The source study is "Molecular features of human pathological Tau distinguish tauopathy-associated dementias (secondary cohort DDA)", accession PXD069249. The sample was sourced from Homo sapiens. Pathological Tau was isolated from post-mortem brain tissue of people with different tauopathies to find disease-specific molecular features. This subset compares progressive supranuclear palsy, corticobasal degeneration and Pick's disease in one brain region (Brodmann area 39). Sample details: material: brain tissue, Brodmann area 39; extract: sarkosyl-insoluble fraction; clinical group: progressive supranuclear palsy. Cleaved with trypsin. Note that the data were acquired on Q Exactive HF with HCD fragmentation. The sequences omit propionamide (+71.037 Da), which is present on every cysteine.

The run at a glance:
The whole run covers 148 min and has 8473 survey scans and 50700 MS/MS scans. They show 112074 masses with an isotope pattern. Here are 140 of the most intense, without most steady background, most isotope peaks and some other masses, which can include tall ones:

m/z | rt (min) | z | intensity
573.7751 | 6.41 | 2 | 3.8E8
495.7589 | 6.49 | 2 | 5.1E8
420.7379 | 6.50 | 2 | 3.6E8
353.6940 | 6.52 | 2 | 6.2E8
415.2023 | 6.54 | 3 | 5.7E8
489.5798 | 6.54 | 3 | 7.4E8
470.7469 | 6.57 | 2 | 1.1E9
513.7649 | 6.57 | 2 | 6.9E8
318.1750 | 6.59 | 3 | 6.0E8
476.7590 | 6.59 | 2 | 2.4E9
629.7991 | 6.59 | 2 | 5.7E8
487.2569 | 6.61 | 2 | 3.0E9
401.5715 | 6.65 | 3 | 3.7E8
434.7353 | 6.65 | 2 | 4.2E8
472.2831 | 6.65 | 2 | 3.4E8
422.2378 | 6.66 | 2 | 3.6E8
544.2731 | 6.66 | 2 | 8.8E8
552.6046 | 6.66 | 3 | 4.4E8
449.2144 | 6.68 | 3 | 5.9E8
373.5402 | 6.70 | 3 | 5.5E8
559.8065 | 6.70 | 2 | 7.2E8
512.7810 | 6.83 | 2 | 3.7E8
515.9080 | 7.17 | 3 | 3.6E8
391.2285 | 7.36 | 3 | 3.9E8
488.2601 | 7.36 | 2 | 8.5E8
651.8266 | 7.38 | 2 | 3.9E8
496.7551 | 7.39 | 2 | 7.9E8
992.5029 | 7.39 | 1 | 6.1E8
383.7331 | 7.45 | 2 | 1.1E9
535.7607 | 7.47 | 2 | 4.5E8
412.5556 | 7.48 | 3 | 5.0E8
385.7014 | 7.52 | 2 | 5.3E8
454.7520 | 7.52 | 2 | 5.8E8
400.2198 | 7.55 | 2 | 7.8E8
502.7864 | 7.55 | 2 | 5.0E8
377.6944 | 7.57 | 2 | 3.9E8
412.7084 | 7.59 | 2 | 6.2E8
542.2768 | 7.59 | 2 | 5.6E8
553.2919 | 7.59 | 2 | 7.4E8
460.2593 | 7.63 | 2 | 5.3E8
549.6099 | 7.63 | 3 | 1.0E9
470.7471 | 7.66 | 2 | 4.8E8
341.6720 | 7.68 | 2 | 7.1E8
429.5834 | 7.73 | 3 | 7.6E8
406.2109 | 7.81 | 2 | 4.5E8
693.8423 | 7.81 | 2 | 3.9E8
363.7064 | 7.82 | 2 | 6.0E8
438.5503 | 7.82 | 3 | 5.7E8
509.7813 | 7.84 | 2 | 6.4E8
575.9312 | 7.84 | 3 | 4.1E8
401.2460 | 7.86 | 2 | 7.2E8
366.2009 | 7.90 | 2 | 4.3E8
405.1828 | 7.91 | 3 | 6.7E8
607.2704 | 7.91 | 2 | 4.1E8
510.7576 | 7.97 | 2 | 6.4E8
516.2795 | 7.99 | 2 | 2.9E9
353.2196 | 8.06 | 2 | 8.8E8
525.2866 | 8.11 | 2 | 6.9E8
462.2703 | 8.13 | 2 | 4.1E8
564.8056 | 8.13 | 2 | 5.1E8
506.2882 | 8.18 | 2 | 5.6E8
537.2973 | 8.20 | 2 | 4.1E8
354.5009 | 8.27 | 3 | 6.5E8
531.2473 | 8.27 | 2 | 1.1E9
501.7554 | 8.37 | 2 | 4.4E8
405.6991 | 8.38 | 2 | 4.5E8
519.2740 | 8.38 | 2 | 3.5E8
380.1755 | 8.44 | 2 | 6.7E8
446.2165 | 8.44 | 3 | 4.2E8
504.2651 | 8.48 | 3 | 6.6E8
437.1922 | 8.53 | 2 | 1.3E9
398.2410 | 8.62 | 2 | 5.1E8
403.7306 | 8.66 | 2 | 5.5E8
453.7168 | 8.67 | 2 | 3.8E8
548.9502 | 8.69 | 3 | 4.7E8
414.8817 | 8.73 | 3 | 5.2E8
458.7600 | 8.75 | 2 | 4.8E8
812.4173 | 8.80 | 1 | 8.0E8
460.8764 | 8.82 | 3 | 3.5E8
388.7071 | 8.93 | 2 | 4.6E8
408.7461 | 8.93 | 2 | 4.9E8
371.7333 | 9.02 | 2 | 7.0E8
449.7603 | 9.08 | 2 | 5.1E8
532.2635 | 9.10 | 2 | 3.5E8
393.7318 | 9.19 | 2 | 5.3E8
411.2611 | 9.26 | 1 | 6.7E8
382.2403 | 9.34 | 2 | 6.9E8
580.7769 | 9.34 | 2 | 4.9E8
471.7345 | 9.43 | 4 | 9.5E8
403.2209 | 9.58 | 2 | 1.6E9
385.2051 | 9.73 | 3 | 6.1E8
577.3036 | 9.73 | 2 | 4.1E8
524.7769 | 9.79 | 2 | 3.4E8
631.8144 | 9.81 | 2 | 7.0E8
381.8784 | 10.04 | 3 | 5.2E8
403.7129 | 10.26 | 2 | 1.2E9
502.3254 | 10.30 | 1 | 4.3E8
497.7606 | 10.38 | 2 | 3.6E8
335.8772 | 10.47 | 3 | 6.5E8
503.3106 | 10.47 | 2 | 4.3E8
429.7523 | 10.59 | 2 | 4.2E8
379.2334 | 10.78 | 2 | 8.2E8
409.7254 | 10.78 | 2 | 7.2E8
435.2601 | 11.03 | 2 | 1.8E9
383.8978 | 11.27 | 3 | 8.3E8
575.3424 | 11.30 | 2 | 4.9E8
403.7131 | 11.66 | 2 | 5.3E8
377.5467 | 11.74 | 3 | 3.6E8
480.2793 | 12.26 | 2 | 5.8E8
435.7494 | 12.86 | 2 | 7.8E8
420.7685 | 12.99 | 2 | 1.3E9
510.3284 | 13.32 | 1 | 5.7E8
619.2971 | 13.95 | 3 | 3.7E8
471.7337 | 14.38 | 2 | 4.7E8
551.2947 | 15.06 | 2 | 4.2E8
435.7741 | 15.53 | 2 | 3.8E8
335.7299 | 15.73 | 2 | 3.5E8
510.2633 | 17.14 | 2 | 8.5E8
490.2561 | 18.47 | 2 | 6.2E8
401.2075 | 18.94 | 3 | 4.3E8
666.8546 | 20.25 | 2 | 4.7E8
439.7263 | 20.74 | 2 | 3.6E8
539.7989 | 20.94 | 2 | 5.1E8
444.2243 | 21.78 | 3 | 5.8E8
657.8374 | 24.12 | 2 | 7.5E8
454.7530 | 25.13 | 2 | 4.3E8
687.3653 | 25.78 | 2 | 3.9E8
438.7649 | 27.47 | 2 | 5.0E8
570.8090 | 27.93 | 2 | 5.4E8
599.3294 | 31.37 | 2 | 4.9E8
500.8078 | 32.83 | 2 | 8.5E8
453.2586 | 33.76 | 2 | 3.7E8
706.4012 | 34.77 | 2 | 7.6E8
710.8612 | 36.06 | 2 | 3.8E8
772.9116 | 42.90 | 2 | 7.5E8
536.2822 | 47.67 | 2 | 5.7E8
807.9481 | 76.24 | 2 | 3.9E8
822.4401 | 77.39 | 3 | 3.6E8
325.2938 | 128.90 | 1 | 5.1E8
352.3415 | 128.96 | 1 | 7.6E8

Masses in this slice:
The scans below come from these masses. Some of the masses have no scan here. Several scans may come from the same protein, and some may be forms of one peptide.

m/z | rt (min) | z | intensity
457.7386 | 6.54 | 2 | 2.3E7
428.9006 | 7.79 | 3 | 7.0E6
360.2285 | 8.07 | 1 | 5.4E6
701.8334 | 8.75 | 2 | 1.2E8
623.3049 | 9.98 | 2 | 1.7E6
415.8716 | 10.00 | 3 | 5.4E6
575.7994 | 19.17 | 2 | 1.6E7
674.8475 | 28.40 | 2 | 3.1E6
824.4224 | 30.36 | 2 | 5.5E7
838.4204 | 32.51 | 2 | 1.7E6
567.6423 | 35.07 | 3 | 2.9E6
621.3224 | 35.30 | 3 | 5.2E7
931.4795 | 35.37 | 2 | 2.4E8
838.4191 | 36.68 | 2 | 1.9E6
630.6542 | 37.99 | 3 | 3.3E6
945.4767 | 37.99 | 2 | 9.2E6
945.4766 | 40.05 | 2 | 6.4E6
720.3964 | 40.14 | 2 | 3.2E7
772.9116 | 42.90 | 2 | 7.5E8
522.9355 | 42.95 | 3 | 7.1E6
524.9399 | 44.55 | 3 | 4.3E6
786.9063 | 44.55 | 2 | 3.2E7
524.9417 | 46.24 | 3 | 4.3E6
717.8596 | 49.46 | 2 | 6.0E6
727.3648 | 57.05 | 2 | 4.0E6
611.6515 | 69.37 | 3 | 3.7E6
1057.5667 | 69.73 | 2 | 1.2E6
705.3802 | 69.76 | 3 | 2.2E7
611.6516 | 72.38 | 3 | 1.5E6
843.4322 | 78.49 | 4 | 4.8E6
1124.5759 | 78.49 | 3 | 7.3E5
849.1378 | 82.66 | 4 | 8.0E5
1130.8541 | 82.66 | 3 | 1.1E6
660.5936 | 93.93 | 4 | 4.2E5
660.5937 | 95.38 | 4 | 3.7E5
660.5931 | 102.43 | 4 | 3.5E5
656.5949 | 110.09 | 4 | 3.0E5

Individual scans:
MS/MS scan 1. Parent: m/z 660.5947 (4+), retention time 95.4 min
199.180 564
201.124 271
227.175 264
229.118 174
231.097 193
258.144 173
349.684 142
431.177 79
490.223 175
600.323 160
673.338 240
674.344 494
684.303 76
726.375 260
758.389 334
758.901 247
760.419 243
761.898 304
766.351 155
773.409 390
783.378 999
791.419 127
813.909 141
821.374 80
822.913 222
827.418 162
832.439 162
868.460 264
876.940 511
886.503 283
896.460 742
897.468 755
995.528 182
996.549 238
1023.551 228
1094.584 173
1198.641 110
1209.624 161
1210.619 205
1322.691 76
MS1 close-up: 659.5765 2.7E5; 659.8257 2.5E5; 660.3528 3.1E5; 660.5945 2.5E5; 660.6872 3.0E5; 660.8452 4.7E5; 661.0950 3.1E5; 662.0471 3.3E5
Fragment assignments: 201.124 (internal TV), 229.118 (internal VE), 258.144 (y2-NH3), 673.338 (y12^2), 758.389 (y14^2), 760.419 (y7), 766.351 (b7-NH3), 783.378 (b7), 822.913 (y15^2), 868.460 (a8), 896.460 (b8), 897.468 (y8), 995.528 (b9), 996.549 (y9), 1198.641 (y11)
Best candidate: VIHDNFGIVEGLM(+15.99)TTVHAIT(+27.99)ATQK - 20%; else VIHDNFGIVEGLM(+15.99)TTVHAITAT(+27.99)QK - 20%
From: Glyceraldehyde-3-phosphate dehydrogenase (GAPDH, P04406), if the peptide is right

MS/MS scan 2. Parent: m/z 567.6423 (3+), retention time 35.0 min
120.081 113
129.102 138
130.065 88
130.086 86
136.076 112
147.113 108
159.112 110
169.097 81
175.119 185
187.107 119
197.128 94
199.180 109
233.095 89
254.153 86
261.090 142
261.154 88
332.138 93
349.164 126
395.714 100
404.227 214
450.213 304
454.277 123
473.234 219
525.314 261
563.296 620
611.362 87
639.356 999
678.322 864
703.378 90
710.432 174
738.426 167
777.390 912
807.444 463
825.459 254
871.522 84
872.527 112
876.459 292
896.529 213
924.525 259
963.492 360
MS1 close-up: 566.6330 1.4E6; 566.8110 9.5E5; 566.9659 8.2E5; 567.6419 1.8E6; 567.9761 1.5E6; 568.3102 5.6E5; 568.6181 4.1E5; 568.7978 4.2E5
Fragment assignments: 120.081 (b2-NH3^2), 159.112 (internal VS-CO), 169.097 (internal VS-H2O), 175.119 (y1), 187.107 (internal VS), 197.128 (internal VP), 254.153 (b5-H2O^2), 332.138 (y2-NH3), 349.164 (y2), 404.227 (b8-H2O^2), 450.213 (y3), 454.277 (b4), 525.314 (b5), 563.296 (y4), 611.362 (a6), 639.356 (b6), 678.322 (y5), 710.432 (a7), 738.426 (b7), 777.390 (y6), 807.444 (b8-H2O), 825.459 (b8), 876.459 (y7), 896.529 (a9), 924.525 (b9), 963.492 (y8)
Best candidate: RVPTANVSVVDLTCR - 99%
From: Glyceraldehyde-3-phosphate dehydrogenase (GAPDH, P04406)

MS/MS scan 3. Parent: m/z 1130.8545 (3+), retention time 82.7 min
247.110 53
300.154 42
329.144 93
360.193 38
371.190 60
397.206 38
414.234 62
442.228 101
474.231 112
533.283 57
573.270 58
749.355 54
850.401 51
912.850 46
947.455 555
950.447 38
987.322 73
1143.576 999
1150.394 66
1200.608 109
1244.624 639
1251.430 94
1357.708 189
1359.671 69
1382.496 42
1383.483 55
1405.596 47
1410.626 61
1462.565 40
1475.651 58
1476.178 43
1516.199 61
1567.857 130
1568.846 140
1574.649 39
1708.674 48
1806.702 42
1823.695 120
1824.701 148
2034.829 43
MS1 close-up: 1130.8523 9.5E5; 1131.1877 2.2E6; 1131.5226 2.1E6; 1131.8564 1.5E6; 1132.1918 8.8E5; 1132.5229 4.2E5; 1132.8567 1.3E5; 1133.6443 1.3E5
Fragment assignments: 300.154 (internal ADL), 329.144 (b4), 371.190 (internal AADL), 414.234 (a5), 442.228 (b5), 474.231 (y8^2), 533.283 (y4), 573.270 (b6), 749.355 (y6), 850.401 (y7), 947.455 (y8), 1143.576 (y10), 1244.624 (y11), 1357.708 (y12), 1405.596 (b13), 1567.857 (y14), 1708.674 (b15), 1823.695 (b16), 1824.701 (b16 M+1)
Best candidate: AAADLMTYCDAHACEDPLITPVPTSENPFR - 90%
From: Guanine nucleotide-binding protein G(I)/G(S)/G(O) subunit gamma-3 (GNG3, P63215)

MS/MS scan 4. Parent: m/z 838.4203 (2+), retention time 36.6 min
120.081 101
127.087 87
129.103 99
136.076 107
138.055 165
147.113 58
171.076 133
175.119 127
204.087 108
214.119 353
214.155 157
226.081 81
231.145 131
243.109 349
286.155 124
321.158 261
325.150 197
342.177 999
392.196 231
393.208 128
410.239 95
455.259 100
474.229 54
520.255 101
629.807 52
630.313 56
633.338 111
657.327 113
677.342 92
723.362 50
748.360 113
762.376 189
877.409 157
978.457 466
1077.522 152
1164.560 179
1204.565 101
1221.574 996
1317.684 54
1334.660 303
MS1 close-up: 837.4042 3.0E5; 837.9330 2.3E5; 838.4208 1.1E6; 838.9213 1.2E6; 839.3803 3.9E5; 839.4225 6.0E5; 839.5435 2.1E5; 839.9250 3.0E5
Fragment assignments: 129.103 (y1-H2O), 147.113 (y1), 214.119 (b2), 243.109 (internal NQ), 321.158 (y2), 325.150 (b3-NH3), 342.177 (b3), 392.196 (y3), 455.259 (b4), 520.255 (y4), 633.338 (y5), 748.360 (y6), 877.409 (y7), 978.457 (y8), 1077.522 (y9), 1164.560 (y10), 1221.574 (y11), 1334.660 (y12)
Best candidate: VNQIGSVTES(+27.99)LQACK - 60%; else VNQIGSVTES(+27.99)IQACK - 25%
From: Alpha-enolase (ENO1, P06733) (or a close relative)

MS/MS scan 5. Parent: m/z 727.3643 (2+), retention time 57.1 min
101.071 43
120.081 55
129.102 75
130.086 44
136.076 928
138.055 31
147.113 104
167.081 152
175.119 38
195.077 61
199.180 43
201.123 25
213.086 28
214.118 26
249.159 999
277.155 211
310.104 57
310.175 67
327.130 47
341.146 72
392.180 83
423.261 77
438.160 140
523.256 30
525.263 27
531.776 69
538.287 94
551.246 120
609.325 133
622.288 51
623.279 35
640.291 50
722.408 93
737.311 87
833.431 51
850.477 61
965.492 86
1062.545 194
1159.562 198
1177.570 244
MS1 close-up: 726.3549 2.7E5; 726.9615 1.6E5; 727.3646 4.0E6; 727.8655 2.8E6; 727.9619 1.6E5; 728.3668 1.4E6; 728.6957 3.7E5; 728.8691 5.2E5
Fragment assignments: 101.071 (imm. Q), 129.102 (y1-H2O), 130.086 (y1-NH3), 136.076 (imm. Y), 147.113 (y1), 195.077 (internal S(+27.99)P-H2O), 213.086 (internal S(+27.99)P), 249.159 (a2), 277.155 (b2), 310.175 (y2), 341.146 (internal PDQ), 392.180 (b3), 423.261 (y3), 525.263 (internal PDQLA), 531.776 (y9^2), 538.287 (y4), 609.325 (y5), 640.291 (internal PDQLAD), 722.408 (y6), 965.492 (y8), 1062.545 (y9), 1159.562 (y10-H2O), 1177.570 (y10)
Best candidate: YIS(+27.99)PDQLADLYK - 90%
From: Alpha-enolase (ENO1, P06733)

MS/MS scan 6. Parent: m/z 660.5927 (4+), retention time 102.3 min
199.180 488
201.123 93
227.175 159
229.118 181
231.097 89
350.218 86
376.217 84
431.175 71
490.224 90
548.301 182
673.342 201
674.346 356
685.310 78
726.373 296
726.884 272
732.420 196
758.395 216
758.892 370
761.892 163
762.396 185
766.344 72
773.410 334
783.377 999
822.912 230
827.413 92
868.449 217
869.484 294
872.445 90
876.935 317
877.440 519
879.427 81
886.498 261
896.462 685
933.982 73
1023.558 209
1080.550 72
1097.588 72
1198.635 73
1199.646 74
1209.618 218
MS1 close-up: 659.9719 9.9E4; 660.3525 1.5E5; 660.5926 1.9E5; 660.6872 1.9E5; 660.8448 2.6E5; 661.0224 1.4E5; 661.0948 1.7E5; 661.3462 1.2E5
Fragment assignments: 201.123 (internal VE-CO), 229.118 (internal VE), 231.097 (internal TT(+27.99)), 350.218 (b3), 376.217 (y3), 548.301 (y5), 673.342 (y12^2), 732.420 (y7), 758.395 (y14^2), 758.892 (y14^2 M+1), 766.344 (b7-NH3), 783.377 (b7), 822.912 (y15^2), 869.484 (y8), 872.445 (y16^2), 876.935 (b16-H2O^2), 877.440 (b16-H2O^2 M+1), 879.427 (b8-NH3), 896.462 (b8), 1080.550 (y10-NH3), 1097.588 (y10), 1198.635 (y11), 1199.646 (y11 M+1)
Best candidate: VIHDNFGIVEGLM(+15.99)TT(+27.99)VHAITATQK - 80%; else VIHDNFGIVEGLM(+15.99)T(+27.99)TVHAITATQK - 10%
From: Glyceraldehyde-3-phosphate dehydrogenase (GAPDH, P04406)

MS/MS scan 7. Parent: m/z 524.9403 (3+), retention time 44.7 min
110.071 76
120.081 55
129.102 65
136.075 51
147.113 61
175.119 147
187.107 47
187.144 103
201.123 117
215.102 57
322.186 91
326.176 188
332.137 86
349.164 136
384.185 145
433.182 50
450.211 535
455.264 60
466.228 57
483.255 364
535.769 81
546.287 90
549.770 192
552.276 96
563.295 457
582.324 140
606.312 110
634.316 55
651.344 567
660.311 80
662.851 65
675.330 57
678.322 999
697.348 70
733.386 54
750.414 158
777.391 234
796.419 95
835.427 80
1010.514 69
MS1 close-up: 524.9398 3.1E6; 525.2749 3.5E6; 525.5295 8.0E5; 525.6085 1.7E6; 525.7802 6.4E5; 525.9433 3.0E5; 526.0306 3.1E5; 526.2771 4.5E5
Relative to scan 2, the neutral mass is about 128.11 Da lighter. The peaks in common include that scan's y1, y2, y3, y4, y5 and y6. Moved by the same mass: scan 2's b8 to 697.348 (b7 here), b9 to 796.419 (b8 here).
Fragment assignments: 175.119 (y1), 187.107 (internal VS(+27.99)-CO), 215.102 (internal VS(+27.99)), 332.137 (y2-NH3), 349.164 (y2), 384.185 (internal PTAN), 433.182 (y3-NH3), 450.211 (y3), 466.228 (b5-NH3), 483.255 (b5), 563.295 (y4), 582.324 (b6), 660.311 (y5-H2O), 678.322 (y5), 697.348 (b7), 777.391 (y6), 796.419 (b8), 1010.514 (b10)
Best candidate: VPTANVS(+27.99)VVDLTCR - 85%
From: Glyceraldehyde-3-phosphate dehydrogenase (GAPDH, P04406)

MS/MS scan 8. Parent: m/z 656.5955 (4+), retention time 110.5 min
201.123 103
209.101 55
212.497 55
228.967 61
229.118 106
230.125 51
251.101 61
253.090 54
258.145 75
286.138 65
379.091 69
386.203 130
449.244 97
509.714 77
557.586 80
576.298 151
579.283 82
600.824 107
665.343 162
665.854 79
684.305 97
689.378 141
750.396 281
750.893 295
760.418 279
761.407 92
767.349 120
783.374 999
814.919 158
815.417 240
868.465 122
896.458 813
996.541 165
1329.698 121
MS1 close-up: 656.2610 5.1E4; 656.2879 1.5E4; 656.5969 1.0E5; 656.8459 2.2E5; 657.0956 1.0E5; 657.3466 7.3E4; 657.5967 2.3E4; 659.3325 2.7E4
Fragment assignments: 201.123 (internal TV), 209.101 (internal HA), 229.118 (internal VE), 253.090 (internal HD), 258.145 (y2-NH3), 286.138 (internal VEG), 386.203 (y3-H2O), 449.244 (y8^2), 576.298 (y5), 579.283 (b5), 665.343 (y12^2), 689.378 (y6), 750.396 (y14^2), 750.893 (y14^2 M+1), 760.418 (y7), 783.374 (b7), 814.919 (y15^2), 815.417 (y15^2 M+1), 868.465 (a8), 896.458 (b8), 996.541 (y9), 1329.698 (y12)
Best candidate: VIHDNFGIVEGLMTTVHAITAT(+27.99)QK - 20%; else VIHDNFGIVEGLMTTVHAIT(+27.99)ATQK - 15%
From: Glyceraldehyde-3-phosphate dehydrogenase (GAPDH, P04406), if the peptide is right

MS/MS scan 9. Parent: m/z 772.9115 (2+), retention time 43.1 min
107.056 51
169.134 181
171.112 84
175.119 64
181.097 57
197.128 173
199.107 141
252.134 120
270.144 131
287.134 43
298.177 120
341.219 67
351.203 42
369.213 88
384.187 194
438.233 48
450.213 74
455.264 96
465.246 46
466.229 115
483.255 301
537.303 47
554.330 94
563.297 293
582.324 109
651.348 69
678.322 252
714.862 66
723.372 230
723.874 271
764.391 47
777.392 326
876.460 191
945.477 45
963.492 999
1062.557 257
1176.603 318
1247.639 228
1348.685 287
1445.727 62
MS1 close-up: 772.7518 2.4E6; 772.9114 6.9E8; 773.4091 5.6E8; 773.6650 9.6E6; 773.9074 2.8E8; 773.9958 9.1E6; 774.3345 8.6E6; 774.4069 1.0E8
Relative to scan 7, the neutral mass is about 27.99 Da lighter. Shared peaks include scan 7's b5, b6, y1, y3, y4, y5 and y6.
Fragment assignments: 169.134 (a2), 171.112 (internal PT-CO), 175.119 (y1), 181.097 (internal PT-H2O), 197.128 (b2), 199.107 (internal PT), 252.134 (internal PTA-H2O), 270.144 (internal PTA), 287.134 (internal TAN), 298.177 (b3), 341.219 (a4), 351.203 (b4-H2O), 369.213 (b4), 384.187 (internal PTAN), 450.213 (y3), 455.264 (a5), 465.246 (b5-H2O), 466.229 (b5-NH3), 483.255 (b5), 554.330 (a6), 563.297 (y4), 582.324 (b6), 651.348 (b7-H2O), 678.322 (y5), 714.862 (y13-NH3^2), 723.372 (y13^2), 723.874 (y13^2 M+1), 764.391 (precursor-NH3^2), 777.392 (y6), 876.460 (y7), 945.477 (y8-H2O), 963.492 (y8), 1062.557 (y9), 1176.603 (y10), 1247.639 (y11), 1348.685 (y12)
Best candidate: VPTANVSVVDLTCR - 99%
From: Glyceraldehyde-3-phosphate dehydrogenase (GAPDH, P04406)

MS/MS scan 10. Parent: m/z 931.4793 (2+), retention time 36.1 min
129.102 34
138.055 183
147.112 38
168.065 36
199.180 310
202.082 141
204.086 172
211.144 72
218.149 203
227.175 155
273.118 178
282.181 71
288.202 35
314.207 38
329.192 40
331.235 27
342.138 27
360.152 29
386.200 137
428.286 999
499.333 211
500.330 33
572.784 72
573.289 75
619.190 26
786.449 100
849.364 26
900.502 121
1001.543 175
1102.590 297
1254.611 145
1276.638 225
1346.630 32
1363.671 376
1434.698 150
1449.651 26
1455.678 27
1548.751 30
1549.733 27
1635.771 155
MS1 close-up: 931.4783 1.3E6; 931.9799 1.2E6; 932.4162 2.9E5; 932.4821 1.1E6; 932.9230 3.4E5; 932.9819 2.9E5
Fragment assignments: 129.102 (y1-H2O), 147.112 (y1), 199.180 (a2), 202.082 (internal SN), 211.144 (internal PL), 218.149 (y2), 227.175 (b2), 273.118 (internal SNA), 282.181 (internal LAP), 314.207 (b3), 331.235 (y3), 360.152 (internal SNAS), 386.200 (internal ISNA), 428.286 (y4), 786.449 (y7), 900.502 (y8), 1001.543 (y9), 1102.590 (y10), 1276.638 (y11), 1363.671 (y12), 1548.751 (y14), 1635.771 (y15)
Best candidate: IISNASCTTNCLAPLAK - 99%
From: Glyceraldehyde-3-phosphate dehydrogenase (GAPDH, P04406)

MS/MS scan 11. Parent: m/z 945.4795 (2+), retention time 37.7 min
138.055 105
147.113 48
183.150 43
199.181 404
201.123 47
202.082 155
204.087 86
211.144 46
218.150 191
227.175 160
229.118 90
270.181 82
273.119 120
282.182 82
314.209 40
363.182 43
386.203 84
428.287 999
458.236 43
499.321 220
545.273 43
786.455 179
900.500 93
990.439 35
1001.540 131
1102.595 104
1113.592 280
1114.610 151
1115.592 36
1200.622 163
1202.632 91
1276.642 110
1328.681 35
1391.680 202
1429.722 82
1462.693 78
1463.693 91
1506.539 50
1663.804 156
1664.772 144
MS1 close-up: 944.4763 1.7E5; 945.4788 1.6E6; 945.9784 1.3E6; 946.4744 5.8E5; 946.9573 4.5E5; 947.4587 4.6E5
Compared with scan 10, the neutral mass is about 28.00 Da heavier. Shared peaks include scan 10's y1, y2, y4, y7, y8, y9, y10 and y11. Moved by the same mass: that scan's y12 to 1391.680, y15 to 1663.804.
Fragment assignments: 147.113 (y1), 183.150 (internal PL-CO), 199.181 (a2), 201.123 (y2-NH3), 202.082 (internal SN), 211.144 (internal PL), 218.150 (y2), 227.175 (b2), 273.119 (internal SNA), 282.182 (internal LAP), 314.209 (b3), 386.203 (internal ISNA), 428.287 (y4), 499.321 (y5), 786.455 (y7), 900.500 (y8), 1001.540 (y9), 1102.595 (y10), 1276.642 (y11), 1391.680 (y12), 1663.804 (y15)
Best candidate: IISNAS(+27.99)CTTNCLAPLAK - 90%
From: Glyceraldehyde-3-phosphate dehydrogenase (GAPDH, P04406)

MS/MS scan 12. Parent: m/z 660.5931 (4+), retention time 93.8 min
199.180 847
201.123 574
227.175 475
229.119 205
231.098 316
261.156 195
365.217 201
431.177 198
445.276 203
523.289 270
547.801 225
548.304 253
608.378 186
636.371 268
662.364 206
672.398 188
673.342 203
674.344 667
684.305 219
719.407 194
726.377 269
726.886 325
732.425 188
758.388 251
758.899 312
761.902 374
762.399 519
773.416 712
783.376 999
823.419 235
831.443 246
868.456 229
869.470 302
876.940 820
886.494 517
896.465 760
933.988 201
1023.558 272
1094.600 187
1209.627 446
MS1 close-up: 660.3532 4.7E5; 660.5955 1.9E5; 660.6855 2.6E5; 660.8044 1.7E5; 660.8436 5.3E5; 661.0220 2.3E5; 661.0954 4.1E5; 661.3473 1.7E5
Fragment assignments: 548.304 (y5), 673.342 (y12^2), 732.425 (y7), 758.388 (y14^2), 783.376 (b7), 876.940 (b16-H2O^2), 896.465 (b8)
Best candidate: VIHDNFGIVEGLM(+15.99)T(+27.99)TVHAITATQK - 20%; else VIHDNFGIVEGLM(+15.99)TT(+27.99)VHAITATQK - 20%
From: Glyceraldehyde-3-phosphate dehydrogenase (GAPDH, P04406), if the peptide is right

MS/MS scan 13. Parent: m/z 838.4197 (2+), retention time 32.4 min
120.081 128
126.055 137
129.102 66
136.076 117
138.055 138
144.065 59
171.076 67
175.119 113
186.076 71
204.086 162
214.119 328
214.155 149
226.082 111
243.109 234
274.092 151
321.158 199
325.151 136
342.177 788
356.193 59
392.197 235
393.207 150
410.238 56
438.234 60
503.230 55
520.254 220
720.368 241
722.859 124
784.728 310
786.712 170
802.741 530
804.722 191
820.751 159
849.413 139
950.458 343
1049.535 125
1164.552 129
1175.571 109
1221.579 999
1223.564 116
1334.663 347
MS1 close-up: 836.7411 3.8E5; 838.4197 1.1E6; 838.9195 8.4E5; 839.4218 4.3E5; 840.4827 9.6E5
Fragment assignments: 129.102 (y1-H2O), 214.119 (b2), 243.109 (internal NQ), 321.158 (y2), 325.151 (b3-NH3), 342.177 (b3), 356.193 (internal NQI), 392.197 (y3), 438.234 (b4-NH3), 503.230 (y4-NH3), 520.254 (y4), 720.368 (y6), 722.859 (y13-H2O^2), 849.413 (y7), 950.458 (y8), 1049.535 (y9), 1164.552 (y10), 1221.579 (y11), 1334.663 (y12)
Best candidate: VNQIGS(+27.99)VTESLQACK - 60%; else VNQIGS(+27.99)VTESIQACK - 25%
From: Alpha-enolase (ENO1, P06733) (or a close relative)

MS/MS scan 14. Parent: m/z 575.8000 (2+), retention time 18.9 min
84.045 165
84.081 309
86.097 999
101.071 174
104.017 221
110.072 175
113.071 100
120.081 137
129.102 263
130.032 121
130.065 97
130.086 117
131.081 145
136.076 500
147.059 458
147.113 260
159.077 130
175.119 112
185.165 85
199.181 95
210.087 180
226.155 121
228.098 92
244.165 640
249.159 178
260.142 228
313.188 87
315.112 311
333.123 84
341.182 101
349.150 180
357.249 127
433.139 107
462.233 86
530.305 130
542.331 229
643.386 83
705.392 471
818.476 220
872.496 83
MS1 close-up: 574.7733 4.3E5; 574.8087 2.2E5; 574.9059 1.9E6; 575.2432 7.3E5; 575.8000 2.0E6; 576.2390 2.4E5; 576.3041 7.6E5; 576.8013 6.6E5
Fragment assignments: 84.045 (imm. Q-NH3), 84.081 (imm. K-NH3), 86.097 (imm. L/I), 101.071 (imm. Q), 129.102 (y1-H2O), 130.086 (y1-NH3), 131.081 (a2), 136.076 (imm. Y), 147.113 (y1), 159.077 (b2), 226.155 (y2-H2O), 244.165 (y2), 315.112 (b3-H2O), 333.123 (b3), 349.150 (internal YGQ), 357.249 (y3), 462.233 (internal LYGQ), 542.331 (y5), 705.392 (y6), 818.476 (y7)
Best candidate: ASCLYGQLPK - 99%
From: Glutathione S-transferase P (GSTP1, P09211)

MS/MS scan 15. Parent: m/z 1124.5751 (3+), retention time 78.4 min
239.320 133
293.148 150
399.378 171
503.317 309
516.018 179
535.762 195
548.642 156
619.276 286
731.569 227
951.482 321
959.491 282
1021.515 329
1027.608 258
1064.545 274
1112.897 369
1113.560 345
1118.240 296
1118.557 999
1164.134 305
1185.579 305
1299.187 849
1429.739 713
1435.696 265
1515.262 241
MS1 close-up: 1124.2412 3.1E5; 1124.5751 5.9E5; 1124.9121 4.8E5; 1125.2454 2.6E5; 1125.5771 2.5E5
Fragment assignments: 503.317 (y5), 951.482 (y9), 959.491 (b19-H2O^2), 1021.515 (y19^2), 1064.545 (y10), 1118.240 (precursor-H2O^3), 1118.557 (precursor-NH3^3)
Best candidate: QTIGNSCGTIGLIHAVANNQDKLGFEDGSVLK with an M+1 precursor - 30%; else QTIGNSCGTIGLIHAVAN(+0.98)NQDKLGFEDGSVLK - 5%; else QTIGNSCGTIGLIHAVANN(+0.98)QDKLGFEDGSVLK - 5%; else QTIGN(+0.98)SCGTIGLIHAVANNQDKLGFEDGSVLK - 5%
From: Ubiquitin carboxyl-terminal hydrolase isozyme L1 (UCHL1, P09936), if the peptide is right

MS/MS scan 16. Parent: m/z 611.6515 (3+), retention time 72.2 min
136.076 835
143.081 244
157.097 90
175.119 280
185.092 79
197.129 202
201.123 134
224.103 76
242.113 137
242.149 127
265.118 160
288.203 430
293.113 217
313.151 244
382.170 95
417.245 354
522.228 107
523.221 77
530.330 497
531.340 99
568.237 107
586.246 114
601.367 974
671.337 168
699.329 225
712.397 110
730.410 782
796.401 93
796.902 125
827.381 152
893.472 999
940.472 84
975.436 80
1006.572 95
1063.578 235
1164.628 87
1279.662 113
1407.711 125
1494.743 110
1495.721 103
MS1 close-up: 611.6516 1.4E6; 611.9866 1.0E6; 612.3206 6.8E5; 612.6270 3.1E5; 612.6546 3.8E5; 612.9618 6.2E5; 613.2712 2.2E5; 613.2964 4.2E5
Fragment assignments: 136.076 (imm. Y), 143.081 (b2), 157.097 (internal PS-CO), 175.119 (y1), 185.092 (internal PS), 197.129 (internal VP), 224.103 (internal PSG-H2O), 242.113 (internal PSG), 242.149 (b3), 265.118 (internal YE-CO), 288.203 (y2), 293.113 (internal YE), 313.151 (internal PSGA), 417.245 (y3), 530.330 (y4), 601.367 (y5), 712.397 (y6-H2O), 730.410 (y6), 796.401 (y15^2), 796.902 (y15^2 M+1), 893.472 (y7), 940.472 (b11), 1063.578 (y9), 1164.628 (y10), 1279.662 (y11), 1407.711 (y13), 1494.743 (y14)
Best candidate: AAVPSGAS(+27.99)TGIYEALELR - 75%; else AAVPS(+27.99)GASTGIYEALELR - 10%
From: Alpha-enolase (ENO1, P06733) (or a close relative)

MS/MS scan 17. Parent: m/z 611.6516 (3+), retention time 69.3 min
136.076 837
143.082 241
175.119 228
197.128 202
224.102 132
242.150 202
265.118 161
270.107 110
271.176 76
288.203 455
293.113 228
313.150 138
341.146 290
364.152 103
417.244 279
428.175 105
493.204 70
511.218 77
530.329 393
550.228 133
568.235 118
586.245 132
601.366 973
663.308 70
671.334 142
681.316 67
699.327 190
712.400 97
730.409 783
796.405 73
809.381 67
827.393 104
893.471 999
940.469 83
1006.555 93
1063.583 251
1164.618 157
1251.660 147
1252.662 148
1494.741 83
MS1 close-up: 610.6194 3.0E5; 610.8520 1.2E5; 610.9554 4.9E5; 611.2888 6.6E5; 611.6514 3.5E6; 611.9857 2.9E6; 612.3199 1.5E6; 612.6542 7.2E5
Fragment assignments: 136.076 (imm. Y), 143.082 (b2), 175.119 (y1), 197.128 (internal VP), 242.150 (b3), 265.118 (internal YE-CO), 270.107 (internal PS(+27.99)G), 271.176 (y2-NH3), 288.203 (y2), 293.113 (internal YE), 341.146 (internal PS(+27.99)GA), 364.152 (internal YEA), 417.244 (y3), 428.175 (internal PS(+27.99)GAS), 530.329 (y4), 601.366 (y5), 712.400 (y6-H2O), 730.409 (y6), 796.405 (y15^2), 809.381 (b10-H2O), 827.393 (b10), 893.471 (y7), 940.469 (b11), 1006.555 (y8), 1063.583 (y9), 1164.618 (y10), 1251.660 (y11), 1252.662 (y11 M+1), 1494.741 (y14)
Best candidate: AAVPS(+27.99)GASTGIYEALELR - 75%; else AAVPSGAS(+27.99)TGIYEALELR - 10%
From: Alpha-enolase (ENO1, P06733) (or a close relative)

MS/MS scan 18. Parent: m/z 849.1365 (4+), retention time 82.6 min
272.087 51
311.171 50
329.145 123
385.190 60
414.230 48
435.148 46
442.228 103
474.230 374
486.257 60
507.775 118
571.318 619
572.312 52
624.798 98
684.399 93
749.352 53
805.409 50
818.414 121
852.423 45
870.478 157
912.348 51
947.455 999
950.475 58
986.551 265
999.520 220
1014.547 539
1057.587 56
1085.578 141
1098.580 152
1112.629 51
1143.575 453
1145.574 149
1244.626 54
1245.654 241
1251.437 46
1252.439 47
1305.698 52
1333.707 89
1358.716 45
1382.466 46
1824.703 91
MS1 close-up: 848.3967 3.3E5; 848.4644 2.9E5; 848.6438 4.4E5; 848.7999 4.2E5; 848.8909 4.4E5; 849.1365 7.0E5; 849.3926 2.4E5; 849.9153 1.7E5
Fragment assignments: 329.145 (b4), 414.230 (a5), 442.228 (b5), 474.230 (y8^2), 749.352 (y6), 912.348 (b16^2), 947.455 (y8), 1143.575 (y10), 1244.626 (y11)
Best candidate: AAADLMTYCDAHACEDPLITPVPTSENPFR with an M+3 precursor - 60%
From: Guanine nucleotide-binding protein G(I)/G(S)/G(O) subunit gamma-3 (GNG3, P63215), if the peptide is right

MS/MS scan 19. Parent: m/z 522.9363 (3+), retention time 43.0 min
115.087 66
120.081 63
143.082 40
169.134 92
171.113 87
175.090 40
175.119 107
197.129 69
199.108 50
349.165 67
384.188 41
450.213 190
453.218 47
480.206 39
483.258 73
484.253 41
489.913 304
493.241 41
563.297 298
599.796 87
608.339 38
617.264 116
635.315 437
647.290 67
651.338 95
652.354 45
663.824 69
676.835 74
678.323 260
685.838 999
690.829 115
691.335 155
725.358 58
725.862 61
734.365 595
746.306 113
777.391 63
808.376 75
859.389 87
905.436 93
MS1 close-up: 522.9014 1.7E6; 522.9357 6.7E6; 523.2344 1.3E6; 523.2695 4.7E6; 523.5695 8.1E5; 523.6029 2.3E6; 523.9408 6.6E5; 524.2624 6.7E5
Fragment assignments: nothing assigned
Best candidate: no confident match

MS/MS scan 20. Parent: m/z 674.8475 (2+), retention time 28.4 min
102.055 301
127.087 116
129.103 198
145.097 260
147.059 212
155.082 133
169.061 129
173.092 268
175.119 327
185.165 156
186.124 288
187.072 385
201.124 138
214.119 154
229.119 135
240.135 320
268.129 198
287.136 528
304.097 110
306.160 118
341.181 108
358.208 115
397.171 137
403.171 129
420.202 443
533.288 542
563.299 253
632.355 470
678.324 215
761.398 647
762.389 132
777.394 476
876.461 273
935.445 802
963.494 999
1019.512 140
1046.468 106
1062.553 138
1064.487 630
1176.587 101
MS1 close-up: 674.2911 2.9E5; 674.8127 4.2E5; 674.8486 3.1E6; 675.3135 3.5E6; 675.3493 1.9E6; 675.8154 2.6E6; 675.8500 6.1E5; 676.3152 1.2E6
Compared with scan 9, this peptide measures about 196.13 Da lighter. Shared peaks include scan 9's y1, y4, y5, y6, y7, y8 and y9. Moved by the same mass: that scan's b5 to 287.136 (b3 here).
Fragment assignments: 145.097 (a2), 155.082 (b2-H2O), 173.092 (b2), 175.119 (y1), 287.136 (b3), 563.299 (y4), 678.324 (y5), 777.394 (y6), 876.461 (y7), 963.494 (y8), 1062.553 (y9)
Best candidate: TANVSVVDLTCR - 99%
From: Glyceraldehyde-3-phosphate dehydrogenase (GAPDH, P04406)

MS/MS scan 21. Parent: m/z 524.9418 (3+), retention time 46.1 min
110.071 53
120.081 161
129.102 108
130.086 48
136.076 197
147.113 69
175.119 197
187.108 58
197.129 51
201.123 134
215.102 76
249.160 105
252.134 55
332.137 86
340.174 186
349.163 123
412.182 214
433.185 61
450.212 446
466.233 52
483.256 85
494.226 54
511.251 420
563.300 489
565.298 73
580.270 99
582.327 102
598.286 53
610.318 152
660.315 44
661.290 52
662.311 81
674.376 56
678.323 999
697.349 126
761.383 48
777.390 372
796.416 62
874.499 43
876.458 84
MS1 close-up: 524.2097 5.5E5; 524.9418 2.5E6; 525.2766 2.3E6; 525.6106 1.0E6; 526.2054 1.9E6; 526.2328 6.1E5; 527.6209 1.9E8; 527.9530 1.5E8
Same precursor as scan 7. Shared peaks include that scan's b7, b8, y1, y2, y3, y4, y5 and y6.
Fragment assignments: 175.119 (y1), 187.108 (internal VS(+27.99)-CO), 197.129 (b2), 215.102 (internal VS(+27.99)), 332.137 (y2-NH3), 349.163 (y2), 433.185 (y3-NH3), 450.212 (y3), 466.233 (b5-NH3), 483.256 (b5), 563.300 (y4), 565.298 (b6-NH3), 582.327 (b6), 598.286 (internal PTANVS(+27.99)), 660.315 (y5-H2O), 661.290 (y5-NH3), 678.323 (y5), 697.349 (b7), 777.390 (y6), 796.416 (b8), 876.458 (y7)
Best candidate: VPTANVS(+27.99)VVDLTCR - 75%; else VPT(+27.99)ANVSVVDLTCR - 10%
From: Glyceraldehyde-3-phosphate dehydrogenase (GAPDH, P04406)

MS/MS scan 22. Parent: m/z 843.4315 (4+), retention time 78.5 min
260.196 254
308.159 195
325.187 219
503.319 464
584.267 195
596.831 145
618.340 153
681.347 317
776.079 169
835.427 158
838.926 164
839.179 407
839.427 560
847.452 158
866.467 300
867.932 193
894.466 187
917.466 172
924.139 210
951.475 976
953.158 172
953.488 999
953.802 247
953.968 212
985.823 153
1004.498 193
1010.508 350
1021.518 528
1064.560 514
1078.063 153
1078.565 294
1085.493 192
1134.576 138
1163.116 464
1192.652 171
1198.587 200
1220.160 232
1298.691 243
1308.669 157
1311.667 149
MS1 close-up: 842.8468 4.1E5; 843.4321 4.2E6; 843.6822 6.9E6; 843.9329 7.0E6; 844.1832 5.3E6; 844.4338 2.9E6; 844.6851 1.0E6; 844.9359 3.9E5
Fragment assignments: 260.196 (y2), 325.187 (b3-H2O), 503.319 (y5), 584.267 (b6-NH3), 596.831 (y11^2), 618.340 (y6), 681.347 (y19^3), 838.926 (precursor-H2O^4), 839.179 (precursor-NH3^4), 839.427 (precursor-NH3^4 M+1), 867.932 (y16^2), 894.466 (y8), 917.466 (y17^2), 924.139 (y26^3), 951.475 (y9), 953.158 (y27^3), 1021.518 (y19^2), 1064.560 (y10), 1078.063 (y20^2), 1078.565 (y20^2 M+1), 1085.493 (b11-H2O), 1163.116 (y22^2), 1192.652 (y11), 1198.587 (b12-H2O), 1298.691 (y25^2), 1311.667 (b13-H2O)
Best candidate: QTIGNSCGTIGLIHAVANNQDKLGFEDGSVLK - 90%
From: Ubiquitin carboxyl-terminal hydrolase isozyme L1 (UCHL1, P09936)

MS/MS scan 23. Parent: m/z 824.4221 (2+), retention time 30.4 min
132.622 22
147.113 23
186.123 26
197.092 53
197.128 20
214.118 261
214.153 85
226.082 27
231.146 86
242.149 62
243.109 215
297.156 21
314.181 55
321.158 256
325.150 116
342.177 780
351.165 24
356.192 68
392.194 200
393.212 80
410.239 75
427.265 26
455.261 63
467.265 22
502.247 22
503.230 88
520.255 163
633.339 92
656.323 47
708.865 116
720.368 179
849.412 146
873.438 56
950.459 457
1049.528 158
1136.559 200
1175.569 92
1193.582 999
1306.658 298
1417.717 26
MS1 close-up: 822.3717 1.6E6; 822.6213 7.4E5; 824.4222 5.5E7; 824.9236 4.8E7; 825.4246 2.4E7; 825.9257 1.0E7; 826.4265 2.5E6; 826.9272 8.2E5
Fragment assignments: 147.113 (y1), 186.123 (a2), 197.092 (b2-NH3), 214.118 (b2), 214.153 (internal QI-CO), 242.149 (internal QI), 243.109 (internal NQ), 314.181 (a3), 321.158 (y2), 325.150 (b3-NH3), 342.177 (b3), 356.192 (internal NQI), 392.194 (y3), 427.265 (a4), 455.261 (b4), 502.247 (y4-H2O), 503.230 (y4-NH3), 520.255 (y4), 633.339 (y5), 708.865 (y13-H2O^2), 720.368 (y6), 849.412 (y7), 950.459 (y8), 1049.528 (y9), 1136.559 (y10), 1175.569 (y11-H2O), 1193.582 (y11), 1306.658 (y12)
Best candidate: VNQIGSVTESLQACK - 80%; else VNQIGSVTESIQACK - 15%
From: Alpha-enolase (ENO1, P06733) (or a close relative)

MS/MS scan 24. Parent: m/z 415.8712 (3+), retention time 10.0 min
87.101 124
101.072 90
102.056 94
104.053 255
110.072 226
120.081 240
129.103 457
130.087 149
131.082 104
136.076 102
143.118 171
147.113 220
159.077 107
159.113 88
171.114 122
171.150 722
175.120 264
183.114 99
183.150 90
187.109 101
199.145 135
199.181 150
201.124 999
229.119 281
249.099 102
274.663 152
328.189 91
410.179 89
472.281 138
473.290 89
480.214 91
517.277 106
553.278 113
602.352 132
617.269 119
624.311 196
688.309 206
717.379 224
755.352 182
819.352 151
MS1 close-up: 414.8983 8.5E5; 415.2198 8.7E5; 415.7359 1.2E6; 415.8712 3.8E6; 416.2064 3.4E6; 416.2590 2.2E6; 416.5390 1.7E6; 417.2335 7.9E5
Fragment assignments: 104.053 (imm. M), 110.072 (imm. H), 129.103 (y1-H2O), 130.087 (y1-NH3), 147.113 (y1), 171.150 (a2), 199.145 (b2), 328.189 (internal VDL), 410.179 (y7^2), 480.214 (y4), 553.278 (y5-CH4SO), 617.269 (y5), 624.311 (y6-CH4SO), 688.309 (y6), 755.352 (y7-CH4SO), 819.352 (y7)
Best candidate: VVDLMAHM(+15.99)AS(+27.99)K - 90%
From: Glyceraldehyde-3-phosphate dehydrogenase (GAPDH, P04406)

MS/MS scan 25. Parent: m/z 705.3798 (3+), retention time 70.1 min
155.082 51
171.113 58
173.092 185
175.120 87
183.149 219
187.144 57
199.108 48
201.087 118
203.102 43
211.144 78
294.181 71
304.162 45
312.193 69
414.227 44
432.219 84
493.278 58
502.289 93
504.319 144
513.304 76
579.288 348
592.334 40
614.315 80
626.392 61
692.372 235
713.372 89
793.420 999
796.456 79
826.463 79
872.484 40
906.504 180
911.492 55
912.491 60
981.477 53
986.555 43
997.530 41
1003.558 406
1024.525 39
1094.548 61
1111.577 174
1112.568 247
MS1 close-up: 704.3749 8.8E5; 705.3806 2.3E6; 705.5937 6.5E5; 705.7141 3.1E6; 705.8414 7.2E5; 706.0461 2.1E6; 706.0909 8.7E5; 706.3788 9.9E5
Fragment assignments: 173.092 (a2), 175.120 (y1), 183.149 (internal PI-CO), 201.087 (b2), 211.144 (internal PI), 294.181 (internal PIT-H2O), 304.162 (y2), 312.193 (internal PIT), 432.219 (y3), 493.278 (y8-H2O^2), 579.288 (y4), 614.315 (b6), 692.372 (y5), 793.420 (y6), 826.463 (b8), 906.504 (y7), 997.530 (b10), 1003.558 (y8), 1094.548 (b11-NH3), 1111.577 (b11)
Best candidate: AEN(+0.98)GKLVINGNPITIFQER - 95%
From: Glyceraldehyde-3-phosphate dehydrogenase (GAPDH, P04406)

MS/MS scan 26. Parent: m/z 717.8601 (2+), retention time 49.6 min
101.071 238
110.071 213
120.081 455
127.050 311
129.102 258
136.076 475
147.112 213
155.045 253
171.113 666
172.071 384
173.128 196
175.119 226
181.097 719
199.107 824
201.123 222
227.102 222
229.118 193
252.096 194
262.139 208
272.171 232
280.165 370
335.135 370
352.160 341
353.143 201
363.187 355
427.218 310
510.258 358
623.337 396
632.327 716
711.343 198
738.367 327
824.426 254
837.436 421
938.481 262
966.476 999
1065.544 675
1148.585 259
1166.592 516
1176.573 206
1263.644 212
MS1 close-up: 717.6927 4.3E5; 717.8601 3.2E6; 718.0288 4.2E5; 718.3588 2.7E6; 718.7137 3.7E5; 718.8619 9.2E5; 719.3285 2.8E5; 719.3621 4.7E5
Fragment assignments: 120.081 (imm. F), 129.102 (y1-H2O), 147.112 (y1), 155.045 (b2-NH3), 171.113 (internal PT-CO), 172.071 (b2), 173.128 (internal TV-CO), 181.097 (internal PT-H2O), 199.107 (internal PT), 201.123 (internal TV), 229.118 (internal VE), 252.096 (b3-NH3), 262.139 (y2), 352.160 (b4-H2O), 353.143 (b4-NH3), 363.187 (y3), 427.218 (internal PTVE), 510.258 (y4), 623.337 (y5), 632.327 (y11^2), 738.367 (y6), 837.436 (y7), 966.476 (y8), 1065.544 (y9), 1148.585 (y10-H2O), 1166.592 (y10), 1263.644 (y11)
Best candidate: GNPTVEVDLFTS(+27.99)K - 90%
From: Alpha-enolase (ENO1, P06733)

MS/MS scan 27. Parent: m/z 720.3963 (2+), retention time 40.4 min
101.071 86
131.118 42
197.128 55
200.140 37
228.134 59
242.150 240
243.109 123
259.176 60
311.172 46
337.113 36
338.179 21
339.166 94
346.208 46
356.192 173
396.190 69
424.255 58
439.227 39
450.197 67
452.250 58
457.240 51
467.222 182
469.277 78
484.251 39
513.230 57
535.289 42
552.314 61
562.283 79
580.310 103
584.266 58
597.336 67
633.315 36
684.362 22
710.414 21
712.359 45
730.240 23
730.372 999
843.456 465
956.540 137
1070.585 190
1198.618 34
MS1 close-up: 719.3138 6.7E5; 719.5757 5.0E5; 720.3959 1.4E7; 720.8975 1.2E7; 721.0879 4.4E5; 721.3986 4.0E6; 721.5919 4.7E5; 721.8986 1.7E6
Fragment assignments: 101.071 (a2), 200.140 (y2-H2O), 228.134 (internal NI), 242.150 (b3), 243.109 (internal QN), 346.208 (y4), 356.192 (internal LQN), 457.240 (y5-H2O), 467.222 (b5-NH3), 469.277 (internal LQNI), 484.251 (b5), 513.230 (internal PAST(+27.99)GA), 562.283 (y6), 580.310 (b6-NH3), 597.336 (b6), 633.315 (y7), 710.414 (b7), 712.359 (y8-H2O), 730.372 (y8), 843.456 (y9), 956.540 (y10), 1070.585 (y11)
Best candidate: GALQNIIPAST(+27.99)GAAK - 45%; else GALQNIIPAS(+27.99)TGAAK - 45%
From: Glyceraldehyde-3-phosphate dehydrogenase (GAPDH, P04406)

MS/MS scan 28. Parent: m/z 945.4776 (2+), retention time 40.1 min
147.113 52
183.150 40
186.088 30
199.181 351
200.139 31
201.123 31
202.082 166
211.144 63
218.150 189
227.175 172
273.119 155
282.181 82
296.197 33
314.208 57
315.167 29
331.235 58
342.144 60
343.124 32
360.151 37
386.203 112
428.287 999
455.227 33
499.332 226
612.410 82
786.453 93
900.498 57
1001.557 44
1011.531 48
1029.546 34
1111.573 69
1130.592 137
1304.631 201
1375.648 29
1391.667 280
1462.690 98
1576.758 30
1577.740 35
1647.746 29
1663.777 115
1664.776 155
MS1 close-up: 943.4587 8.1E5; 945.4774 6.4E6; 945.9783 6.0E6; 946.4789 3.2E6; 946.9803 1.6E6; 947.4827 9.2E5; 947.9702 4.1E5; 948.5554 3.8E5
Same precursor as scan 11, but 2 min later. A modification may sit on another residue here, which would move the fragments between the two sites. Recurring here: scan 11's b3, y1, y2, y4, y7, y8, y12 and y15.
Fragment assignments: 147.113 (y1), 183.150 (internal PL-CO), 186.088 (internal NA), 199.181 (a2), 200.139 (y2-H2O), 201.123 (y2-NH3), 202.082 (internal SN), 211.144 (internal PL), 218.150 (y2), 227.175 (b2), 273.119 (internal SNA), 282.181 (internal LAP), 296.197 (b3-H2O), 314.208 (b3), 315.167 (internal ISN), 331.235 (y3), 360.151 (internal SNAS), 386.203 (internal ISNA), 428.287 (y4), 612.410 (y6), 786.453 (y7), 900.498 (y8), 1011.531 (y9-H2O), 1029.546 (y9), 1130.592 (y10), 1304.631 (y11), 1391.667 (y12), 1576.758 (y14), 1663.777 (y15), 1664.776 (y15 M+1)
Best candidate: IISNASCTT(+27.99)NCLAPLAK - 65%; else IISNASCT(+27.99)TNCLAPLAK - 20%
From: Glyceraldehyde-3-phosphate dehydrogenase (GAPDH, P04406)

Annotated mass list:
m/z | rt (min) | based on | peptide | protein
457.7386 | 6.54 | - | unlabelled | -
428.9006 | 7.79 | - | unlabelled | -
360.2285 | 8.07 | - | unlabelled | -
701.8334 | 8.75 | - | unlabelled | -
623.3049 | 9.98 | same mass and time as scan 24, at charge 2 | VVDLMAHM(+15.99)AS(+27.99)K | GAPDH
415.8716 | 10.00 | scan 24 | VVDLMAHM(+15.99)AS(+27.99)K | GAPDH
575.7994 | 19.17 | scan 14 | ASCLYGQLPK | GSTP1
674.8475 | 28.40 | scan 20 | TANVSVVDLTCR | GAPDH
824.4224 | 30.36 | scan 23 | VNQIGSVTESLQACK (I or L uncertain) | ENO1 (or a close relative)
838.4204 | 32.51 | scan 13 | VNQIGS(+27.99)VTESLQACK (I or L uncertain) | ENO1 (or a close relative)
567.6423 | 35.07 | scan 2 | RVPTANVSVVDLTCR | GAPDH
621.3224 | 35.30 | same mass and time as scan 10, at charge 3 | IISNASCTTNCLAPLAK | GAPDH
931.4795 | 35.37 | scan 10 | IISNASCTTNCLAPLAK | GAPDH
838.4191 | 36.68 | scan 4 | VNQIGSVTES(+27.99)LQACK (I or L uncertain) | ENO1 (or a close relative)
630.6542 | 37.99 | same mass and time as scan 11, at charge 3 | IISNAS(+27.99)CTTNCLAPLAK | GAPDH
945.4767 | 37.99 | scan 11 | IISNAS(+27.99)CTTNCLAPLAK | GAPDH
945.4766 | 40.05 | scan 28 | IISNASCTT(+27.99)NCLAPLAK (site uncertain) | GAPDH
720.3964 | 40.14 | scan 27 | GALQNIIPAST(+27.99)GAAK (site uncertain) | GAPDH
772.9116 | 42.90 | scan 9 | VPTANVSVVDLTCR | GAPDH
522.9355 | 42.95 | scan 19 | unlabelled | -
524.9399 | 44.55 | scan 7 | VPTANVS(+27.99)VVDLTCR | GAPDH
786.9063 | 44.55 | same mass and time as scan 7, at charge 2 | VPTANVS(+27.99)VVDLTCR | GAPDH
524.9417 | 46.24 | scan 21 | VPTANVS(+27.99)VVDLTCR (site uncertain) | GAPDH
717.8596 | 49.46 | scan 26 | GNPTVEVDLFTS(+27.99)K | ENO1
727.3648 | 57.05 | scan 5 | YIS(+27.99)PDQLADLYK | ENO1
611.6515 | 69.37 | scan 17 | AAVPS(+27.99)GASTGIYEALELR (site uncertain) | ENO1 (or a close relative)
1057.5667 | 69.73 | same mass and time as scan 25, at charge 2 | AEN(+0.98)GKLVINGNPITIFQER | GAPDH
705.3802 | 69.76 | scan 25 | AEN(+0.98)GKLVINGNPITIFQER | GAPDH
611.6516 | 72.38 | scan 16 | AAVPSGAS(+27.99)TGIYEALELR (site uncertain) | ENO1 (or a close relative)
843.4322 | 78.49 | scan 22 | QTIGNSCGTIGLIHAVANNQDKLGFEDGSVLK | UCHL1
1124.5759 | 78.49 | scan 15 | QTIGNSCGTIGLIHAVANNQDKLGFEDGSVLK with an M+1 precursor (only a guess) | UCHL1, if the peptide is right
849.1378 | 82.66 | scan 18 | AAADLMTYCDAHACEDPLITPVPTSENPFR with an M+3 precursor (uncertain) | GNG3, if the peptide is right
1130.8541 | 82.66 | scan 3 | AAADLMTYCDAHACEDPLITPVPTSENPFR | GNG3
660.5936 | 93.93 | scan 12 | VIHDNFGIVEGLM(+15.99)T(+27.99)TVHAITATQK (only a guess) | GAPDH, if the peptide is right
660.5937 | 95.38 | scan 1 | VIHDNFGIVEGLM(+15.99)TTVHAIT(+27.99)ATQK (only a guess) | GAPDH, if the peptide is right
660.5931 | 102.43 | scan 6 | VIHDNFGIVEGLM(+15.99)TT(+27.99)VHAITATQK (site uncertain) | GAPDH
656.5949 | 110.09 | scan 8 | VIHDNFGIVEGLMTTVHAITAT(+27.99)QK (only a guess) | GAPDH, if the peptide is right

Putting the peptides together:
- Scans 2, 6, 7, 9, 10, 11, 20, 21, 24, 25, 27 and 28: 8 peptides of Glyceraldehyde-3-phosphate dehydrogenase (GAPDH, P04406). These scans cover residues 62-80, 146-186, 201-215, 234-248 and 324-334 of its 335 residues. Scans 1, 8 and 12 may belong here too.
- Scans 4, 5, 13, 16, 17, 23 and 26: 4 peptides of Alpha-enolase (ENO1, P06733). These scans cover residues 16-28, 33-50, 270-281 and 344-358 of its 434 residues. 2 of the peptides could also come from a close relative.